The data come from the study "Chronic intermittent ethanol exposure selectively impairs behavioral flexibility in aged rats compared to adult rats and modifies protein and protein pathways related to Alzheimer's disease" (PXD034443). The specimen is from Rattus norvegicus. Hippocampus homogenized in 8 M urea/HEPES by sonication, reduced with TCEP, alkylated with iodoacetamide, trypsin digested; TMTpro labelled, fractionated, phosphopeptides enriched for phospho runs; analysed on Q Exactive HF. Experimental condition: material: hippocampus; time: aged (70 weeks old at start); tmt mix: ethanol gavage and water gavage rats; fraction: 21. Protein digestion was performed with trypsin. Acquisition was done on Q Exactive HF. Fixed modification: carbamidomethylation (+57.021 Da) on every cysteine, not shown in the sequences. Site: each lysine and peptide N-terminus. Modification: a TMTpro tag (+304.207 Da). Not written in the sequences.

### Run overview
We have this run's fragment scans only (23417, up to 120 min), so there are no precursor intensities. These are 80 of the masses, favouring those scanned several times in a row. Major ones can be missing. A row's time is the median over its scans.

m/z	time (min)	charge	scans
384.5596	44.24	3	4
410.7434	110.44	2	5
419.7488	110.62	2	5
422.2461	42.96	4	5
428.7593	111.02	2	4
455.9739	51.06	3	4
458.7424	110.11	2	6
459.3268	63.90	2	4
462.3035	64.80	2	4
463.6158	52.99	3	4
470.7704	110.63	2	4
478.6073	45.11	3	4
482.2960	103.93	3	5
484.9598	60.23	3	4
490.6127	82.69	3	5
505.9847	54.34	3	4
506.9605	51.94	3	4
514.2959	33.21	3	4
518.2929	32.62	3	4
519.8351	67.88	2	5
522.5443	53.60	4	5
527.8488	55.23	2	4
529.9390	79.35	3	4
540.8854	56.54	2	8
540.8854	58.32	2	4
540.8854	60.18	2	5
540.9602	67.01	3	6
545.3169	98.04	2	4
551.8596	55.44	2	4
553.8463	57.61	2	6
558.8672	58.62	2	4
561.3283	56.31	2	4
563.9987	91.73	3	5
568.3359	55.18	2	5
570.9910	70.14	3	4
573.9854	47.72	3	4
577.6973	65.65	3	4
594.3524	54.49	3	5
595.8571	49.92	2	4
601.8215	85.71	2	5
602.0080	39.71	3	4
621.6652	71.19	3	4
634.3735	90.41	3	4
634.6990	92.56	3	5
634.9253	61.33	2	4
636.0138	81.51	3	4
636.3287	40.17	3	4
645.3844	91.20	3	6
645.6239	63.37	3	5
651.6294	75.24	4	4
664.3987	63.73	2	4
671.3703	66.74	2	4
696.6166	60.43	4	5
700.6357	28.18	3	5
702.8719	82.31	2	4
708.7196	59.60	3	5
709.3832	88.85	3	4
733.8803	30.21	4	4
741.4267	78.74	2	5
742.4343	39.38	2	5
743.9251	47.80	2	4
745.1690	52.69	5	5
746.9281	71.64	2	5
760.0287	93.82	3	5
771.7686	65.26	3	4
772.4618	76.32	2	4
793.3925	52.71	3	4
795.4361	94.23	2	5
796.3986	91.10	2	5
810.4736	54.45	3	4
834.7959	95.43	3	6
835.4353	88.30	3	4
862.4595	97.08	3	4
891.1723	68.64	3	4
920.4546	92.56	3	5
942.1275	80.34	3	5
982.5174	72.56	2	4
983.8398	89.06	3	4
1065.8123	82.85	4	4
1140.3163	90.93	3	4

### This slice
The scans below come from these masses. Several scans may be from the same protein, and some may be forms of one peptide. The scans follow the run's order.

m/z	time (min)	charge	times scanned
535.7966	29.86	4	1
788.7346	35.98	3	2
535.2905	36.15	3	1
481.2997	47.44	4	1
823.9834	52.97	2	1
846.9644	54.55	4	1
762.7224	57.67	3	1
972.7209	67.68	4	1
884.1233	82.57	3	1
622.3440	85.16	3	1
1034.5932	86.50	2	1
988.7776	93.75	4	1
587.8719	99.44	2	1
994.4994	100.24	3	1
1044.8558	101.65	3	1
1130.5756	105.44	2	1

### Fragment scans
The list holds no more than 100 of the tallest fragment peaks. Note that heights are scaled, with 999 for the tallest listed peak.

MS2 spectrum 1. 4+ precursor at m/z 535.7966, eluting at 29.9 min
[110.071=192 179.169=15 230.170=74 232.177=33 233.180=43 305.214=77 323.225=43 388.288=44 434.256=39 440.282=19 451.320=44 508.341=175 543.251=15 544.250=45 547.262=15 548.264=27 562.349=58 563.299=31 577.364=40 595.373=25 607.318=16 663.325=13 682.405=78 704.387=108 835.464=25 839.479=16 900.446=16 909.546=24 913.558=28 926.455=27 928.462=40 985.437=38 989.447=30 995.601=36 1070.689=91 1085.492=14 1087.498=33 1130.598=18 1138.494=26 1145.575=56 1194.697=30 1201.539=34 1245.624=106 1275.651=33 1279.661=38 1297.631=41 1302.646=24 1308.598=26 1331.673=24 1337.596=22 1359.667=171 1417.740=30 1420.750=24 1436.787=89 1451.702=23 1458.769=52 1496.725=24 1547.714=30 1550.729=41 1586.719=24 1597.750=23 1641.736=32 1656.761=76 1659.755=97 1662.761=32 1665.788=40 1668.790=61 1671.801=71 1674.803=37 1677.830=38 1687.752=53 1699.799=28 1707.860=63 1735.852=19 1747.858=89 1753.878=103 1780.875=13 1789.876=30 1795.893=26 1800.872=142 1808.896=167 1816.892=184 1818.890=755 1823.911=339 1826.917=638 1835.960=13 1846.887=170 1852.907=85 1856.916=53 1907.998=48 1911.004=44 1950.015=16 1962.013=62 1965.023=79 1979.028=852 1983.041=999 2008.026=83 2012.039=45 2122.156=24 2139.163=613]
Peptide: EEKPAASDSSGK with a sodium ion in place of a proton (+21.982 Da) (unlocalised) (0.40); else anything else (0.60)
Fragment ions:
508.341: y_2
682.405: y_4
305.214: cleaved tag
1145.575: y_9
1458.769: b_8
451.320: y_1
577.364: y_3-H2O
434.256: b_1
995.601: b_3
563.299: b_2
595.373: y_3

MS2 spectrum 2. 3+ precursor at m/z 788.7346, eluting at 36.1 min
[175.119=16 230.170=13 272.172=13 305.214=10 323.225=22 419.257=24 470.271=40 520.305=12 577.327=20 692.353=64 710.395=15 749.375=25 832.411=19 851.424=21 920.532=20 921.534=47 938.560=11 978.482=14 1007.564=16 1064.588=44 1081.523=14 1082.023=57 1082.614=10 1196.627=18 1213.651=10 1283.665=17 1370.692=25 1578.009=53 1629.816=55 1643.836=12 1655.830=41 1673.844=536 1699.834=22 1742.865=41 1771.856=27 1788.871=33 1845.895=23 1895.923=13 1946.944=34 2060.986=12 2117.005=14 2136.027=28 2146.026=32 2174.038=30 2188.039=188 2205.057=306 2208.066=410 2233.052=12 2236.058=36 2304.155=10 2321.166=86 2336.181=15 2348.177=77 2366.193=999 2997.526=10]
Peptide: NTGN(deam)GTQSSMGSPLTRPTPR (0.90)
Fragment ions:
692.353: b_4
1064.588: y_10-NH3
1655.830: y_16-NH3
470.271: y_4
749.375: b_5
419.257: b_1
920.532: y_8-NH3
577.327: b_3
832.411: b_6-H2O
175.119: y_1
1007.564: y_9-NH3
710.395: y_6-NH3
978.482: b_7
272.172: y_2
520.305: b_2
305.214: cleaved tag

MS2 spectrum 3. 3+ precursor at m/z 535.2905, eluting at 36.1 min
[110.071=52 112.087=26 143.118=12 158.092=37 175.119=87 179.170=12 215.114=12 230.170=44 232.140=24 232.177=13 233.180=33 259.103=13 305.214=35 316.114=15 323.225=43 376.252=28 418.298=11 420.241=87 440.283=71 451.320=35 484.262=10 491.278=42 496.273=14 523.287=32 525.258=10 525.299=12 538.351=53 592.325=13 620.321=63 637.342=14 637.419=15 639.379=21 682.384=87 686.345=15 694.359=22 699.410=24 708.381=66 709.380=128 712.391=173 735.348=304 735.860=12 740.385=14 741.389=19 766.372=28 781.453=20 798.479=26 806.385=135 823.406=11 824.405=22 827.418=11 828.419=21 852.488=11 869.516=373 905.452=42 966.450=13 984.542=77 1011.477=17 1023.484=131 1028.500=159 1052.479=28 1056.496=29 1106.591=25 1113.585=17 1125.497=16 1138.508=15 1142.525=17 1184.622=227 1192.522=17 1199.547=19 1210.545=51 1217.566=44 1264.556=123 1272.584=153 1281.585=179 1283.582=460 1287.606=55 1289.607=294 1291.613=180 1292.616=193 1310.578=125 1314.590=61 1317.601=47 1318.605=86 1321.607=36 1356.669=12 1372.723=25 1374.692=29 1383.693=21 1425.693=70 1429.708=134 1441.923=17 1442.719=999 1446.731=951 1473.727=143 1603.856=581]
Peptide: DEADFRDK (0.80); else DAEDFRDK (0.10); else anything else (0.10)
Fragment ions for the leading candidate:
1603.856: prec
869.516: y_4
735.348: b_4
1184.622: y_7
420.241: b_1
984.542: y_5
620.321: b_3
305.214: cleaved tag
451.320: y_1
112.087: immonium R-NH3
592.325: a_3
852.488: y_4-NH3
484.262: y_5-NH3^2+

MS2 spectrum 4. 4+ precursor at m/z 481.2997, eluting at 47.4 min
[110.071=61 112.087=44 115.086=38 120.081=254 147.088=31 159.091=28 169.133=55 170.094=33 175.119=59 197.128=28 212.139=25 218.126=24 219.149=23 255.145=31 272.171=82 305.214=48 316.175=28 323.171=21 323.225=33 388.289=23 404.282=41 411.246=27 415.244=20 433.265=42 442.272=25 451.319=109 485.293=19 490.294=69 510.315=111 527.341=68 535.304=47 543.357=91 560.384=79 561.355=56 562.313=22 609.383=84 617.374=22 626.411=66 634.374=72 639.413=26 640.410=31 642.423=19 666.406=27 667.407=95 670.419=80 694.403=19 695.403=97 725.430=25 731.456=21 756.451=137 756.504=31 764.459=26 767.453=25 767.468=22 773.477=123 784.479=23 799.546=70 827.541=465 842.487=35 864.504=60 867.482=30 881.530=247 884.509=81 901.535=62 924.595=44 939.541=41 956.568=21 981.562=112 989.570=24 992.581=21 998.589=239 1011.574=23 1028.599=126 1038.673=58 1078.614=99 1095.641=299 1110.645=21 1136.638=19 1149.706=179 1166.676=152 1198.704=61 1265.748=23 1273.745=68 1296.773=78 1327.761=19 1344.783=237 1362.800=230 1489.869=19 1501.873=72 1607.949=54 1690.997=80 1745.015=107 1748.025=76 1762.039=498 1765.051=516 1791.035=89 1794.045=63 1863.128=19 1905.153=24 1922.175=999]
Peptide: VRPVAPPQFVVRPR (0.99)
Fragment ions:
1922.175: prec
827.541: b_5
1095.641: y_9
120.081: immonium F
998.589: y_8
1362.800: y_12
1149.706: b_8
1166.676: y_10
756.451: y_6-NH3
773.477: y_6
981.562: y_8-NH3
510.315: y_4-NH3
1078.614: y_9-NH3
543.357: b_2-NH3
609.383: y_5-NH3
272.171: y_2
884.509: y_7-NH3
560.384: b_2
1296.773: b_9
1501.873: y_13-NH3
799.546: a_5
527.341: y_4
626.411: y_5
901.535: y_7
175.119: y_1
305.214: cleaved tag
924.595: b_6
112.087: immonium R-NH3
404.282: b_1
640.410: b_3-NH3
756.504: b_4
255.145: y_2-NH3
411.246: y_3-NH3
1265.748: y_11
323.171: internal-PPQ

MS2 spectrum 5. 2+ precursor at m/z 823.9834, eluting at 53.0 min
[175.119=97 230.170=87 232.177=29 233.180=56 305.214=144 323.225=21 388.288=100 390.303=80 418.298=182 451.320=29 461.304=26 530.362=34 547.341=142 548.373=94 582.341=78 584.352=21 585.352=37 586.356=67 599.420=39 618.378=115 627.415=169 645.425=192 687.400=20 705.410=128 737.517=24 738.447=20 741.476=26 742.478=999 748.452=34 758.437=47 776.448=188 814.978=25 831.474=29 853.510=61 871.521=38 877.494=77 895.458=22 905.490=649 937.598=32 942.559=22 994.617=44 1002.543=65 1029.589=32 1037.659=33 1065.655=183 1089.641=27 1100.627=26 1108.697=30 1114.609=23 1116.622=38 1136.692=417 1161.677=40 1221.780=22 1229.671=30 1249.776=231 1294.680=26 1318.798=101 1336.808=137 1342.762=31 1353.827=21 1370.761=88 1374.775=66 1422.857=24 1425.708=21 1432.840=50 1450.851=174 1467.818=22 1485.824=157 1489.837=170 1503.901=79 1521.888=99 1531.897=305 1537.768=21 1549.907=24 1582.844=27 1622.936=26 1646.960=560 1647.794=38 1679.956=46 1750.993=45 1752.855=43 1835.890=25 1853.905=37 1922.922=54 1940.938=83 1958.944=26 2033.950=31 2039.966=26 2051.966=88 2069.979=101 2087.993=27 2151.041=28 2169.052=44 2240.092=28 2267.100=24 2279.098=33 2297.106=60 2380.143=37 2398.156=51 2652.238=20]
Peptide: IEASAEPPKP (0.99)
Fragment ions:
742.478: y_4
905.490: b_6
1646.960: prec
1531.897: b_9
645.425: y_3
776.448: b_5
418.298: b_1
627.415: y_3-H2O
305.214: cleaved tag
547.341: b_2
705.410: b_4
618.378: b_3
548.373: y_2
390.303: a_1
1503.901: a_9
877.494: a_6
1002.543: b_7
853.510: y_5-H2O
758.437: b_5-H2O
871.521: y_5
530.362: y_2-H2O
748.452: a_5
1029.589: y_7
1229.671: y_9
1100.627: y_8
814.978: prec-H2O^2+
942.559: y_6
687.400: b_4-H2O

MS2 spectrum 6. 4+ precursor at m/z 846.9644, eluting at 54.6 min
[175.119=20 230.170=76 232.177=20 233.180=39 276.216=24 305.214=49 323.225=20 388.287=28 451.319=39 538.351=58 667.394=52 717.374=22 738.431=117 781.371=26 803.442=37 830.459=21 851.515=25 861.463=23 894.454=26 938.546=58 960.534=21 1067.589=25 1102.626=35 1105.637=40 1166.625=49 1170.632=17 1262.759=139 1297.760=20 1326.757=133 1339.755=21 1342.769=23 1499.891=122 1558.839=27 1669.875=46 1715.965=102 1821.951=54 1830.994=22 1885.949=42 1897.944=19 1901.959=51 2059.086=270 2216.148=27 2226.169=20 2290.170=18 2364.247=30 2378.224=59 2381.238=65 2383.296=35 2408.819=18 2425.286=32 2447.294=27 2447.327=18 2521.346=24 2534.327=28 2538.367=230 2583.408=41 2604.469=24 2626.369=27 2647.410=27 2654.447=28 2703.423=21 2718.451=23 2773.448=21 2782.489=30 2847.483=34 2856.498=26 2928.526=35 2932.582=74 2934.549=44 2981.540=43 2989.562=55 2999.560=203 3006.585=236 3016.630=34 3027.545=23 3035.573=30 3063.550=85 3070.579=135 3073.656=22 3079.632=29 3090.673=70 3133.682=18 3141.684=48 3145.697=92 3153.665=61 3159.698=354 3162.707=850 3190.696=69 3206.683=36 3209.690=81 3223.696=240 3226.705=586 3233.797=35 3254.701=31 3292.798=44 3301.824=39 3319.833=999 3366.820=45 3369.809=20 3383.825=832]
Peptide: M(ox)AEELKPMDTDKESIAESK (0.99)
Fragment ions:
2059.086: y_13
1262.759: b_6-CH4SO
1326.757: b_6
1499.891: y_8
738.431: y_4
1715.965: y_10
938.546: y_6
538.351: y_2
1821.951: b_11-CH4SO
667.394: y_3
305.214: cleaved tag
1669.875: b_9
1885.949: b_11
2583.408: b_15-CH4SO
451.319: y_1
2383.296: b_13-CH4SO
2847.483: b_17
2654.447: b_16-CH4SO
2534.327: b_14
2447.294: b_13
2647.410: b_15
781.371: b_4
894.454: b_5
851.515: y_5
1067.589: y_7
2604.469: y_15
2718.451: b_16
1830.994: y_11
717.374: b_4-CH4SO
830.459: b_5-CH4SO

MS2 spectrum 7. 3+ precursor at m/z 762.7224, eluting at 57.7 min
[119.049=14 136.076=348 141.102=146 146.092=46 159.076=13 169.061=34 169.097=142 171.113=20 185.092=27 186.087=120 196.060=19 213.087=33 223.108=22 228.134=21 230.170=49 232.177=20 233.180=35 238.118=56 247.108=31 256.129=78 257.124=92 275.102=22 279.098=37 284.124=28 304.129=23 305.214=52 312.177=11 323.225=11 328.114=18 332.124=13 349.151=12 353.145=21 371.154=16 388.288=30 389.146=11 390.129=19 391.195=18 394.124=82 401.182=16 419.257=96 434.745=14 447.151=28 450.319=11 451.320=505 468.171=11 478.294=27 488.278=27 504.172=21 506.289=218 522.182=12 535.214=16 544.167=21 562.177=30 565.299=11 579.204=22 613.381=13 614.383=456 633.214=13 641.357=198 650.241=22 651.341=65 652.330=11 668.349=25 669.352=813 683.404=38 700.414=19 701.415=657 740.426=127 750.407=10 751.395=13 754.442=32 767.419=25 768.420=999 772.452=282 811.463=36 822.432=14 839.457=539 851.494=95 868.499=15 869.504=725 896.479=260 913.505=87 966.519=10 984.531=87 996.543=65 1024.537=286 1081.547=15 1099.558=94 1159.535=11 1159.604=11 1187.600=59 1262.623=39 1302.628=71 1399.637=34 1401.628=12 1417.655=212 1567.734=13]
Peptide: NSYVAGQYDDPASYK (0.99)
Fragment ions:
768.420: b_4
669.352: b_3
869.504: y_5
701.415: y_3
839.457: b_5
451.320: y_1
614.383: y_2
136.076: immonium Y
1024.537: b_7
772.452: y_4
896.479: b_6
506.289: b_2
1417.655: b_10
641.357: a_3
141.102: internal-PA-CO
169.097: internal-PA
740.426: a_4
186.087: internal-GQ
419.257: b_1
851.494: y_5-H2O
1099.558: y_7
257.124: internal-AGQ
984.531: y_6
394.124: internal-YDD
256.129: internal-PAS
1302.628: b_9
996.543: a_7
651.341: b_3-H2O
1187.600: b_8
238.118: internal-PAS-H2O
305.214: cleaved tag
1262.623: y_8
683.404: y_3-H2O
279.098: internal-YD
811.463: a_5
1399.637: b_10-H2O
213.087: internal-DP
754.442: y_4-H2O
284.124: internal-DPA
488.278: b_2-H2O
185.092: internal-DP-CO
478.294: a_2
228.134: internal-VAG
171.113: internal-VA
328.114: internal-DDP
391.195: internal-YVAG
371.154: internal-DPAS
1081.547: y_7-H2O
822.432: b_5-NH3
1567.734: b_12-H2O
159.076: internal-AS
751.395: b_4-NH3
349.151: internal-GQY
522.182: internal-QYDD
1159.604: a_8
652.330: b_3-NH3
750.407: b_4-H2O
966.519: y_6-H2O

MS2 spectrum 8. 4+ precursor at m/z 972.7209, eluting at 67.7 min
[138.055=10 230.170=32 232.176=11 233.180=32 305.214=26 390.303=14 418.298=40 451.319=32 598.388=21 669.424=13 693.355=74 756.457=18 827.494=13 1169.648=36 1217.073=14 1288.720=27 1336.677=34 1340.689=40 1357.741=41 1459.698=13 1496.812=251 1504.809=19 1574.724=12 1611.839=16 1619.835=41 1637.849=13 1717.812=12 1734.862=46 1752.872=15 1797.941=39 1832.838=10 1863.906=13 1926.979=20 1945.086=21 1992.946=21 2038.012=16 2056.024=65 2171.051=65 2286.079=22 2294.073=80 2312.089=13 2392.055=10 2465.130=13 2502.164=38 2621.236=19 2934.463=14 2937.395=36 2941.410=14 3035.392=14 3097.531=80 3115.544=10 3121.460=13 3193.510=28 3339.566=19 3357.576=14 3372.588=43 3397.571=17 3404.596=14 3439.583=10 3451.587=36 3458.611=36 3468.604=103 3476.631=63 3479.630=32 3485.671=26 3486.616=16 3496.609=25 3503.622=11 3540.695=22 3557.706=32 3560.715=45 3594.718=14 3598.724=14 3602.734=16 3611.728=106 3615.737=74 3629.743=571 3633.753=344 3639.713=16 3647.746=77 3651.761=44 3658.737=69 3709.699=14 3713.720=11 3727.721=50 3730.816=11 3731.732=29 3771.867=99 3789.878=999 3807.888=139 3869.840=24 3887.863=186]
Peptide: ICDYKS(ph)FDDEESVDGNRPSSAASAFK (0.99)
Fragment ions:
1496.812: y_12
3887.863: prec
3097.531: y_23-H3PO4
2294.073: b_14-H3PO4
693.355: b_3
2171.051: y_18
2056.024: y_17
1734.862: b_9-H3PO4
3372.588: y_25-H3PO4
1619.835: b_8-H3PO4
1357.741: b_6-H3PO4
418.298: b_1
1797.941: y_15
2502.164: y_21-H3PO4
1169.648: y_9
451.319: y_1
1288.720: b_5
305.214: cleaved tag
2286.079: y_19
1992.946: b_11-H3PO4
598.388: y_2
1926.979: y_16
2621.236: b_17-H3PO4
3339.566: b_25-H3PO4
1504.809: b_7-H3PO4
756.457: y_4
2038.012: y_17-H2O
1611.839: y_13
390.303: a_1
1217.073: y_20^2+
2934.463: y_22-H3PO4
3121.460: b_23-H3PO4
669.424: y_3
827.494: y_5
1863.906: b_10-H3PO4
2465.130: b_16-H3PO4
1717.812: b_8
1832.838: b_9
2392.055: b_14

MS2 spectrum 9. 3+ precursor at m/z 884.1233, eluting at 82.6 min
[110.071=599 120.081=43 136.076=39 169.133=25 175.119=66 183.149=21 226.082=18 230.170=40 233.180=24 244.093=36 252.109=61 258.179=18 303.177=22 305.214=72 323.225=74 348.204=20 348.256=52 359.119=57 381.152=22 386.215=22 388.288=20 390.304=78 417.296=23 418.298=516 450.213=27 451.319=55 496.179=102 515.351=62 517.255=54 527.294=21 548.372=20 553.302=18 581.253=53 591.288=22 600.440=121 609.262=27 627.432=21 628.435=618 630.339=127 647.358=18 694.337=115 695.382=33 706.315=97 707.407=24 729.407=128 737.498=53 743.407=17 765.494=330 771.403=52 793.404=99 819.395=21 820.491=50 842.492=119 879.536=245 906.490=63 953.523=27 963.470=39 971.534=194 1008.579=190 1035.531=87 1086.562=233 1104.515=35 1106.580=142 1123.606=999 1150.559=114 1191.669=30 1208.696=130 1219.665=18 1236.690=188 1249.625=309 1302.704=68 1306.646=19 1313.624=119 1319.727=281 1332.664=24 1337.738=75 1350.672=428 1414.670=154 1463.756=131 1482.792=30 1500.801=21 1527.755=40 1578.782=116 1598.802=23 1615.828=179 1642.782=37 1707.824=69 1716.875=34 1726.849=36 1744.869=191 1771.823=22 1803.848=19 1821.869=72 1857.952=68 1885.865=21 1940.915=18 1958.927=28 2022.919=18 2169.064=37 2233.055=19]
Peptide: IPIHNEDITYDELVLMM(ox)QR (0.95)
Fragment ions:
1123.606: b_7
628.435: b_3
110.071: immonium H
418.298: b_1
1350.672: y_11-CH4SO
765.494: b_4
1249.625: y_10-CH4SO
1319.727: b_9-H2O
879.536: b_5
1086.562: y_9-CH4SO
971.534: y_8-CH4SO
1744.869: b_12
1008.579: b_6
1236.690: b_8
1615.828: b_11
1414.670: y_11
1106.580: b_7-NH3
1463.756: y_12-CH4SO
1208.696: a_8
729.407: y_6-CH4SO
630.339: y_5-CH4SO
600.440: a_3
842.492: y_7-CH4SO
1313.624: y_10
1578.782: y_13-CH4SO
694.337: y_5
1150.559: y_9
496.179: internal-HNED
793.404: y_6
706.315: internal-PIHNED
1035.531: y_8
390.304: a_1
1337.738: b_9
305.214: cleaved tag
1821.869: y_15-CH4SO
1707.824: y_14-CH4SO
1857.952: b_13
175.119: y_1
906.490: y_7
515.351: b_2
252.109: internal-HN
359.119: internal-NED
517.255: y_4-CH4SO
737.498: a_4
581.253: y_4
1527.755: y_12
136.076: immonium Y
1642.782: y_13
2169.064: y_18-CH4SO
244.093: internal-NE
1726.849: b_12-H2O
1716.875: a_12
1482.792: b_10-H2O
1958.927: y_16-CH4SO
450.213: y_3
1598.802: b_11-NH3
591.288: internal-PIHNE
386.215: y_3-CH4SO
1771.823: y_14
303.177: y_2
381.152: internal-HNE
1500.801: b_10
1885.865: y_15
348.204: internal-PIH
2233.055: y_18
553.302: b_7-H2O^2+
2022.919: y_16
1219.665: b_8-NH3
226.082: internal-NE-H2O

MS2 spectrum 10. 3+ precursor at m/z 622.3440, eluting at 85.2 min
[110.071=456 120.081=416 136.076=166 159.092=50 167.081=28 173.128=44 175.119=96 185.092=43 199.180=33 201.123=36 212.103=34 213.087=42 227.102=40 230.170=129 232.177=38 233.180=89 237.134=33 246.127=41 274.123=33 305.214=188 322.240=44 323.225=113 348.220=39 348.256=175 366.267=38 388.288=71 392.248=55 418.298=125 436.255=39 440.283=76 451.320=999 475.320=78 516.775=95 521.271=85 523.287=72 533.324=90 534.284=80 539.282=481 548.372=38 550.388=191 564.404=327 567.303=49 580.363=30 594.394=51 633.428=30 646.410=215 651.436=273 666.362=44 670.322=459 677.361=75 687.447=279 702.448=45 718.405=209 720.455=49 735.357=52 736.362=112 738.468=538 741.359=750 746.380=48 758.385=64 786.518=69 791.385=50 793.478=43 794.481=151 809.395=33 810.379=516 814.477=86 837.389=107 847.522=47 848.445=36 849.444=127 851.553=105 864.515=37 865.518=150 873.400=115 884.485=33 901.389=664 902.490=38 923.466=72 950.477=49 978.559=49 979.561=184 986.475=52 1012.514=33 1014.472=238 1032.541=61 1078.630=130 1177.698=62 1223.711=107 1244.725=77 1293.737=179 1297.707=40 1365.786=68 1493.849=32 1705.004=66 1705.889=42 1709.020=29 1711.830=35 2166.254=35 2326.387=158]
Peptide: SM(ox)MACLLSSLK (0.98)
Fragment ions:
451.320: y_1
741.359: b_4
901.389: b_5
738.468: y_4
539.282: b_2
670.322: b_3
564.404: y_2
651.436: y_3
1014.472: b_6
305.214: cleaved tag
873.400: a_5
837.389: b_5-CH4SO
851.553: y_5
521.271: b_2-H2O
677.361: b_4-CH4SO
1177.698: y_8-H2O
392.248: b_1
986.475: a_6
950.477: b_6-CH4SO
720.455: y_4-H2O
633.428: y_3-H2O
Probable co-eluting peptide: LDLFANVVHVK, charge 3, m/z 621.72; its peaks: b_2 533.324, y_2 550.388, b_3 646.410, y_3 687.447, y_4 786.518, b_4 793.478, b_5 864.515, b_6 978.559

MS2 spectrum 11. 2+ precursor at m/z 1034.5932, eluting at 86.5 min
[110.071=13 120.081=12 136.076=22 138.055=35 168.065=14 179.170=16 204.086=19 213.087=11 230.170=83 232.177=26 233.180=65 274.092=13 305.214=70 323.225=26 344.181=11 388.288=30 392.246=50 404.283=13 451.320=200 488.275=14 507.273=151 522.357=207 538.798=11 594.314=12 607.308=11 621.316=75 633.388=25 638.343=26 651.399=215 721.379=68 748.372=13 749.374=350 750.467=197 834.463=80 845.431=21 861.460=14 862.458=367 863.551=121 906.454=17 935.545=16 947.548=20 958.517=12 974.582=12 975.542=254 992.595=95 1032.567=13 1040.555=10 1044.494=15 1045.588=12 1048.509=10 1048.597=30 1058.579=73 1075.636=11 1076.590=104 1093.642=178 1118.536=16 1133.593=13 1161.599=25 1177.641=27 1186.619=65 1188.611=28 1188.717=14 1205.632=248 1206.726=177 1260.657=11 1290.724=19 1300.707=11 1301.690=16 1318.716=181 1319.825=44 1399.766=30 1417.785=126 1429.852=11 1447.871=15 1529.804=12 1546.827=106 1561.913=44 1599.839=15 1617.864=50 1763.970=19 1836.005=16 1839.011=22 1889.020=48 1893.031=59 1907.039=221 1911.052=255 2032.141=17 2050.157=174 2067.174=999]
Peptide: SDNQILTEIVEAK (0.99)
Fragment ions:
862.458: b_5
749.374: b_4
975.542: b_6
1205.632: b_8
651.399: y_3
522.357: y_2
451.320: y_1
750.467: y_4
1318.716: b_9
1093.642: y_7
1206.726: y_8
507.273: b_2
1417.785: b_10
863.551: y_5
1546.827: b_11
1076.590: b_7
992.595: y_6
834.463: a_5
621.316: b_3
1058.579: b_7-H2O
305.214: cleaved tag
721.379: a_4
392.246: b_1
1617.864: b_12
1561.913: y_11
1399.766: b_10-H2O
1048.597: a_7
1188.611: b_8-NH3
1177.641: a_8
633.388: y_3-H2O
845.431: b_5-NH3
947.548: a_6
1290.724: a_9
1301.690: b_9-NH3
1447.871: y_10
1188.717: y_8-H2O
974.582: y_6-H2O
1529.804: b_11-NH3
958.517: b_6-NH3
1300.707: b_9-H2O
344.181: internal-LTE
1429.852: y_10-H2O
1075.636: y_7-H2O

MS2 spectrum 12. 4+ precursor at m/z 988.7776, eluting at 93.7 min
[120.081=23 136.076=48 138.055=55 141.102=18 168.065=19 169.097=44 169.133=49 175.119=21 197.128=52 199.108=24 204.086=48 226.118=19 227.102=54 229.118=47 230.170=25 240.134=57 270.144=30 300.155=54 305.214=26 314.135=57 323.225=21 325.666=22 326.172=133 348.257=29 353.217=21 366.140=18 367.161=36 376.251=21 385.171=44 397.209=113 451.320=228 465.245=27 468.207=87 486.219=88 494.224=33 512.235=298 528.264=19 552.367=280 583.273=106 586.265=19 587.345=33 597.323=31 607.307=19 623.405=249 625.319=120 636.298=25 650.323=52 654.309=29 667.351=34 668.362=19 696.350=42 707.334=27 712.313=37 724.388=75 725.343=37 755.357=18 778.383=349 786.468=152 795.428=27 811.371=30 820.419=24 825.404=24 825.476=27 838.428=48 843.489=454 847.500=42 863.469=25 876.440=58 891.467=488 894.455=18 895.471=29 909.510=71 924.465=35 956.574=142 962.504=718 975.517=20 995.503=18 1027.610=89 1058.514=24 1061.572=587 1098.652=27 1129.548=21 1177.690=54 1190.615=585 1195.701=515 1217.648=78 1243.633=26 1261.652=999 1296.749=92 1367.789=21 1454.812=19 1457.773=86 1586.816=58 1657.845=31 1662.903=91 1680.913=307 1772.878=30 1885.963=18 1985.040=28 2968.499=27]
Peptide: CGQQLAVEAPVEADLVSTVPESATPAALGYATK (0.99)
Fragment ions:
1261.652: b_9
962.504: b_6
1061.572: b_7
1190.615: b_8
1195.701: y_9
891.467: b_5
843.489: y_5
778.383: b_4
1680.913: y_14
512.235: internal-PVEAD
552.367: y_2
623.405: y_3
451.320: y_1
786.468: y_4
956.574: y_6
326.172: internal-PVE
625.319: internal-PVEADL
397.209: internal-VEAP
583.273: internal-PESATP
1296.749: y_10
1662.903: y_14-H2O
1027.610: y_7
486.219: internal-PESAT
1457.773: b_11
1586.816: b_12
314.135: internal-PES
240.134: internal-PAA
227.102: internal-PE
300.155: internal-AVE
1177.690: y_9-H2O
197.128: internal-PV
650.323: b_3
169.133: internal-PV-CO
136.076: immonium Y
229.118: internal-VE
385.171: internal-PESA
169.097: internal-AP
1657.845: b_13
270.144: internal-ATP
1772.878: b_14
1985.040: b_16
825.476: y_5-H2O
1098.652: y_8
465.245: b_1
1243.633: b_9-H2O
305.214: cleaved tag
863.469: a_5
199.108: internal-TP
353.217: internal-PAAL
1367.789: y_11
1454.812: y_12
141.102: internal-AP-CO
1885.963: b_15

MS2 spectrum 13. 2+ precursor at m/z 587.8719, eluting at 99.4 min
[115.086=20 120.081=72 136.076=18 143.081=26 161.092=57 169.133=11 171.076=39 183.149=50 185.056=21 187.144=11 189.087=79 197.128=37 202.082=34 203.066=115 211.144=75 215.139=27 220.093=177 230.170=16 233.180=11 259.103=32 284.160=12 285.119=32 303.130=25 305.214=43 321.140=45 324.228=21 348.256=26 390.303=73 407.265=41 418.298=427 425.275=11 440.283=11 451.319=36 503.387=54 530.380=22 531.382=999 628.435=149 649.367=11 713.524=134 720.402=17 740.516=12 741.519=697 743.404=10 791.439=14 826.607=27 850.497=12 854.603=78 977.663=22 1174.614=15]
Peptide: LIPLITSN (0.99)
Fragment ions:
531.382: b_2
741.519: b_4
418.298: b_1
220.093: y_2
628.435: b_3
713.524: a_4
203.066: y_2-NH3
189.087: internal-TS
854.603: b_5
211.144: internal-IP
390.303: a_1
161.092: internal-TS-CO
503.387: a_2
183.149: internal-IP-CO
321.140: y_3
305.214: cleaved tag
171.076: internal-TS-H2O
197.128: internal-IT-H2O
202.082: y_2-H2O
215.139: internal-IT
826.607: a_5
303.130: y_3-H2O
324.228: internal-IPL
187.144: internal-IT-CO
425.275: internal-PLIT

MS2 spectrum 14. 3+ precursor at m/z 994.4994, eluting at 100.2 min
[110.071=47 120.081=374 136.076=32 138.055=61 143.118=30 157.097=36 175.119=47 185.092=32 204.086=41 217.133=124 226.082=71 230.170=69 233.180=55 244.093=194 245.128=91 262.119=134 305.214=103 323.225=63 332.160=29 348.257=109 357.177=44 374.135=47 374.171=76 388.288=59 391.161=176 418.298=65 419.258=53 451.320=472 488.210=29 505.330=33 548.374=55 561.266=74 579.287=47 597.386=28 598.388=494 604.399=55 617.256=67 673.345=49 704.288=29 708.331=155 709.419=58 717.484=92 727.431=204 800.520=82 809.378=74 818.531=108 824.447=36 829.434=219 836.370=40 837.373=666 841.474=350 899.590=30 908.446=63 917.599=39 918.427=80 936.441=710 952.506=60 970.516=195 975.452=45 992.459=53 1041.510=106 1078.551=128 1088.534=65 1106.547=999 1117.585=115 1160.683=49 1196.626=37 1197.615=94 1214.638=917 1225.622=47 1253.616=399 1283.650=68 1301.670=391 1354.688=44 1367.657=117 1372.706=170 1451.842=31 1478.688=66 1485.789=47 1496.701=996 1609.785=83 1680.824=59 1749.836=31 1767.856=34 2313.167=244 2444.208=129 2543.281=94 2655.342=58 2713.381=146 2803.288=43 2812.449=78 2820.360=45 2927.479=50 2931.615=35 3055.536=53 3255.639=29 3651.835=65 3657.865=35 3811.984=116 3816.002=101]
Peptide: NCEEVGLFNELASPFENEFK (0.99)
Fragment ions:
1106.547: b_7
1496.701: b_10
1214.638: y_7
936.441: b_5
837.373: b_4
598.388: y_2
451.320: y_1
1253.616: b_8
1301.670: y_8
120.081: immonium F
841.474: y_4
727.431: y_3
970.516: y_5
244.093: internal-NE
391.161: internal-FNE
1372.706: y_9
708.331: b_3
262.119: internal-FN
1078.551: a_7
217.133: internal-PF-CO
1367.657: b_9
1117.585: y_6
305.214: cleaved tag
1197.615: y_7-NH3
245.128: internal-PF
1609.785: b_11
918.427: b_5-H2O
374.171: internal-PFE
809.378: a_4
226.082: internal-NE-H2O
1283.650: y_8-H2O
617.256: internal-PFENE
1478.688: b_10-H2O
1088.534: b_7-H2O
908.446: a_5
952.506: y_5-H2O
1680.824: b_12
709.419: y_3-H2O
419.258: b_1
579.287: b_2
1225.622: a_8
1485.789: y_10
975.452: b_6-H2O
1354.688: y_9-H2O
357.177: internal-NEL
1196.626: y_7-H2O
157.097: internal-VG
824.447: y_4-NH3
1767.856: b_13
185.092: internal-SP
1749.836: b_13-H2O
488.210: internal-PFEN
332.160: internal-SPF

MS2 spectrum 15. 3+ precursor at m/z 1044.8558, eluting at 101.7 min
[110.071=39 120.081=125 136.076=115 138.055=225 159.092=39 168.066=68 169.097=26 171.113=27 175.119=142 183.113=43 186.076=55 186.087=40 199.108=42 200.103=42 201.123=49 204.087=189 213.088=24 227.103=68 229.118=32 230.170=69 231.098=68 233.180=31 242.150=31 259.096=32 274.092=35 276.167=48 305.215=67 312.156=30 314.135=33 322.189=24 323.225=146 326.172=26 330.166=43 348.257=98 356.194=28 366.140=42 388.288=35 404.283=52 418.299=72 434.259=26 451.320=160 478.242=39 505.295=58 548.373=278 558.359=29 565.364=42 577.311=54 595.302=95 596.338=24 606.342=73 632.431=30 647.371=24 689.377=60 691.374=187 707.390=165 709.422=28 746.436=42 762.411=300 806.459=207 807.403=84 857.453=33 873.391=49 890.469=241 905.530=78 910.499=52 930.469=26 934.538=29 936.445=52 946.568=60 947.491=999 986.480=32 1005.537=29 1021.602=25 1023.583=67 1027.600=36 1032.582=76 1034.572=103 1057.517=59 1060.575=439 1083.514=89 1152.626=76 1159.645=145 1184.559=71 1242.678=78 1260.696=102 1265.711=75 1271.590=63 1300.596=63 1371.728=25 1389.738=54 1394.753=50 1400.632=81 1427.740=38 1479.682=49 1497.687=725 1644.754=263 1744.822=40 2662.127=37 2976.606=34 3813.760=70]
Peptide: EAWAQGLVTEVFPESTFETEVW(ox)TR (0.90)
Fragment ions:
947.491: b_6
1497.687: y_12
1060.575: b_7
762.411: b_4
1644.754: y_13
890.469: b_5
691.374: b_3
1159.645: b_8
175.119: y_1
120.081: immonium F
1260.696: b_9
1083.514: y_8
807.403: y_6
1400.632: y_11
1242.678: b_9-H2O
1032.582: a_7
1184.559: y_9
231.098: internal-TE
227.103: internal-PE
305.215: cleaved tag
1271.590: y_10
505.295: b_2
577.311: y_4
1389.738: b_10
936.445: y_7
201.123: internal-VT
1479.682: y_12-H2O
276.167: y_2
183.113: internal-VT-H2O
330.166: internal-VTE
199.108: internal-PE-CO
200.103: internal-AQ
186.087: internal-QG
159.092: immonium W
478.242: y_3
314.135: internal-PES
229.118: internal-EV
312.156: internal-VTE-H2O
171.113: internal-GL
930.469: b_6-NH3
434.259: b_1
1371.728: b_10-H2O
213.088: internal-TE-H2O

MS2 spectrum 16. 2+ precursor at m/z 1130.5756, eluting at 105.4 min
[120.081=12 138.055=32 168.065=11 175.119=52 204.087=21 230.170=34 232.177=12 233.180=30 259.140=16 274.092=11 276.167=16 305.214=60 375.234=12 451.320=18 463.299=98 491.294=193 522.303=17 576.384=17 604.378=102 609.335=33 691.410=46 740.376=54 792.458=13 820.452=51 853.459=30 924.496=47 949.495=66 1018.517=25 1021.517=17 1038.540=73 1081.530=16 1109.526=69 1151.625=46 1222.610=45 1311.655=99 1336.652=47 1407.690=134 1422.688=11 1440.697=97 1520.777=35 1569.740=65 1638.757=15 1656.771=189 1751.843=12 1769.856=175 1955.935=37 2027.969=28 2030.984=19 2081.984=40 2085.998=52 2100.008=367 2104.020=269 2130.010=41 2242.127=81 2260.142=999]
Peptide: WLSEECINAIMSFVTR (0.99)
Fragment ions:
2260.142: prec
491.294: b_1
1656.771: y_14
1769.856: y_15
1407.690: b_9
604.378: b_2
1311.655: y_11
463.299: a_1
1440.697: y_12
1038.540: y_9
1109.526: b_6
949.495: b_5
1569.740: y_13
305.214: cleaved tag
740.376: y_6
175.119: y_1
820.452: b_4
1336.652: b_8
924.496: y_8
1151.625: y_10
691.410: b_3
1222.610: b_7
1520.777: b_10
609.335: y_5
853.459: y_7
1021.517: y_9-NH3
576.384: a_2
522.303: y_4
1081.530: a_6
259.140: y_2-NH3
276.167: y_2
1638.757: y_14-H2O
792.458: a_4
375.234: y_3
120.081: immonium F
1751.843: y_15-H2O
1422.688: y_12-H2O

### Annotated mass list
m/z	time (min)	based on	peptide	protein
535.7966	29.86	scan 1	EEKPAASDSSGK with a sodium ion in place of a proton (+21.982 Da); the site is not settled (only a guess)	Tfg, if the peptide is right
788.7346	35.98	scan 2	NTGN(deam)GTQSSMGSPLTRPTPR	Clasp2
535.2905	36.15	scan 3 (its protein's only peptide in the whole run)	DEADFRDK (uncertain)	Itga2b, if the peptide is right (rests on one peptide)
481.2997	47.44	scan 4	VRPVAPPQFVVRPR	Robo2
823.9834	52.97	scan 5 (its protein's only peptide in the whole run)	IEASAEPPKP	Ogfr (rests on one peptide)
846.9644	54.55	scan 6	M(ox)AEELKPMDTDKESIAESK	Oga
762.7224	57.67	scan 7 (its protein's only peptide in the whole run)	NSYVAGQYDDPASYK	G6pdx (rests on one peptide)
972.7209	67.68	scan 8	ICDYKS(ph)FDDEESVDGNRPSSAASAFK	Clasp2
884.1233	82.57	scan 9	IPIHNEDITYDELVLMM(ox)QR	Tfg
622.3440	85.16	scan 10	SM(ox)MACLLSSLK	Oga
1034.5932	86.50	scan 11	SDNQILTEIVEAK	Oga
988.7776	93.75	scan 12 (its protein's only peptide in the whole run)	CGQQLAVEAPVEADLVSTVPESATPAALGYATK	Ppat (rests on one peptide)
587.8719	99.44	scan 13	LIPLITSN	Clasp2
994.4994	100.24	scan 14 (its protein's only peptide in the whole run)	NCEEVGLFNELASPFENEFK	Atf2 (rests on one peptide)
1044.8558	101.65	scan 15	EAWAQGLVTEVFPESTFETEVW(ox)TR	Eci2
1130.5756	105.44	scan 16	WLSEECINAIMSFVTR	Eci2

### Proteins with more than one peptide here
- Scans 2, 8 and 13: 3 peptides of CLIP-associating protein 2 (Clasp2, Q99JD4). These scans cover residues 9-34, 219-226 and 873-892 of its 1286 residues.
- Scans 6, 10 and 11: 3 peptides of Protein O-GlcNAcase (Oga, Q8VIJ5). These scans cover residues 479-510 and 859-869 of its 916 residues.
- Scans 15 and 16: 2 peptides of Enoyl-CoA delta isomerase 2 (Eci2, Q5XIC0). These scans cover residues 307-330 and 372-387 of its 391 residues.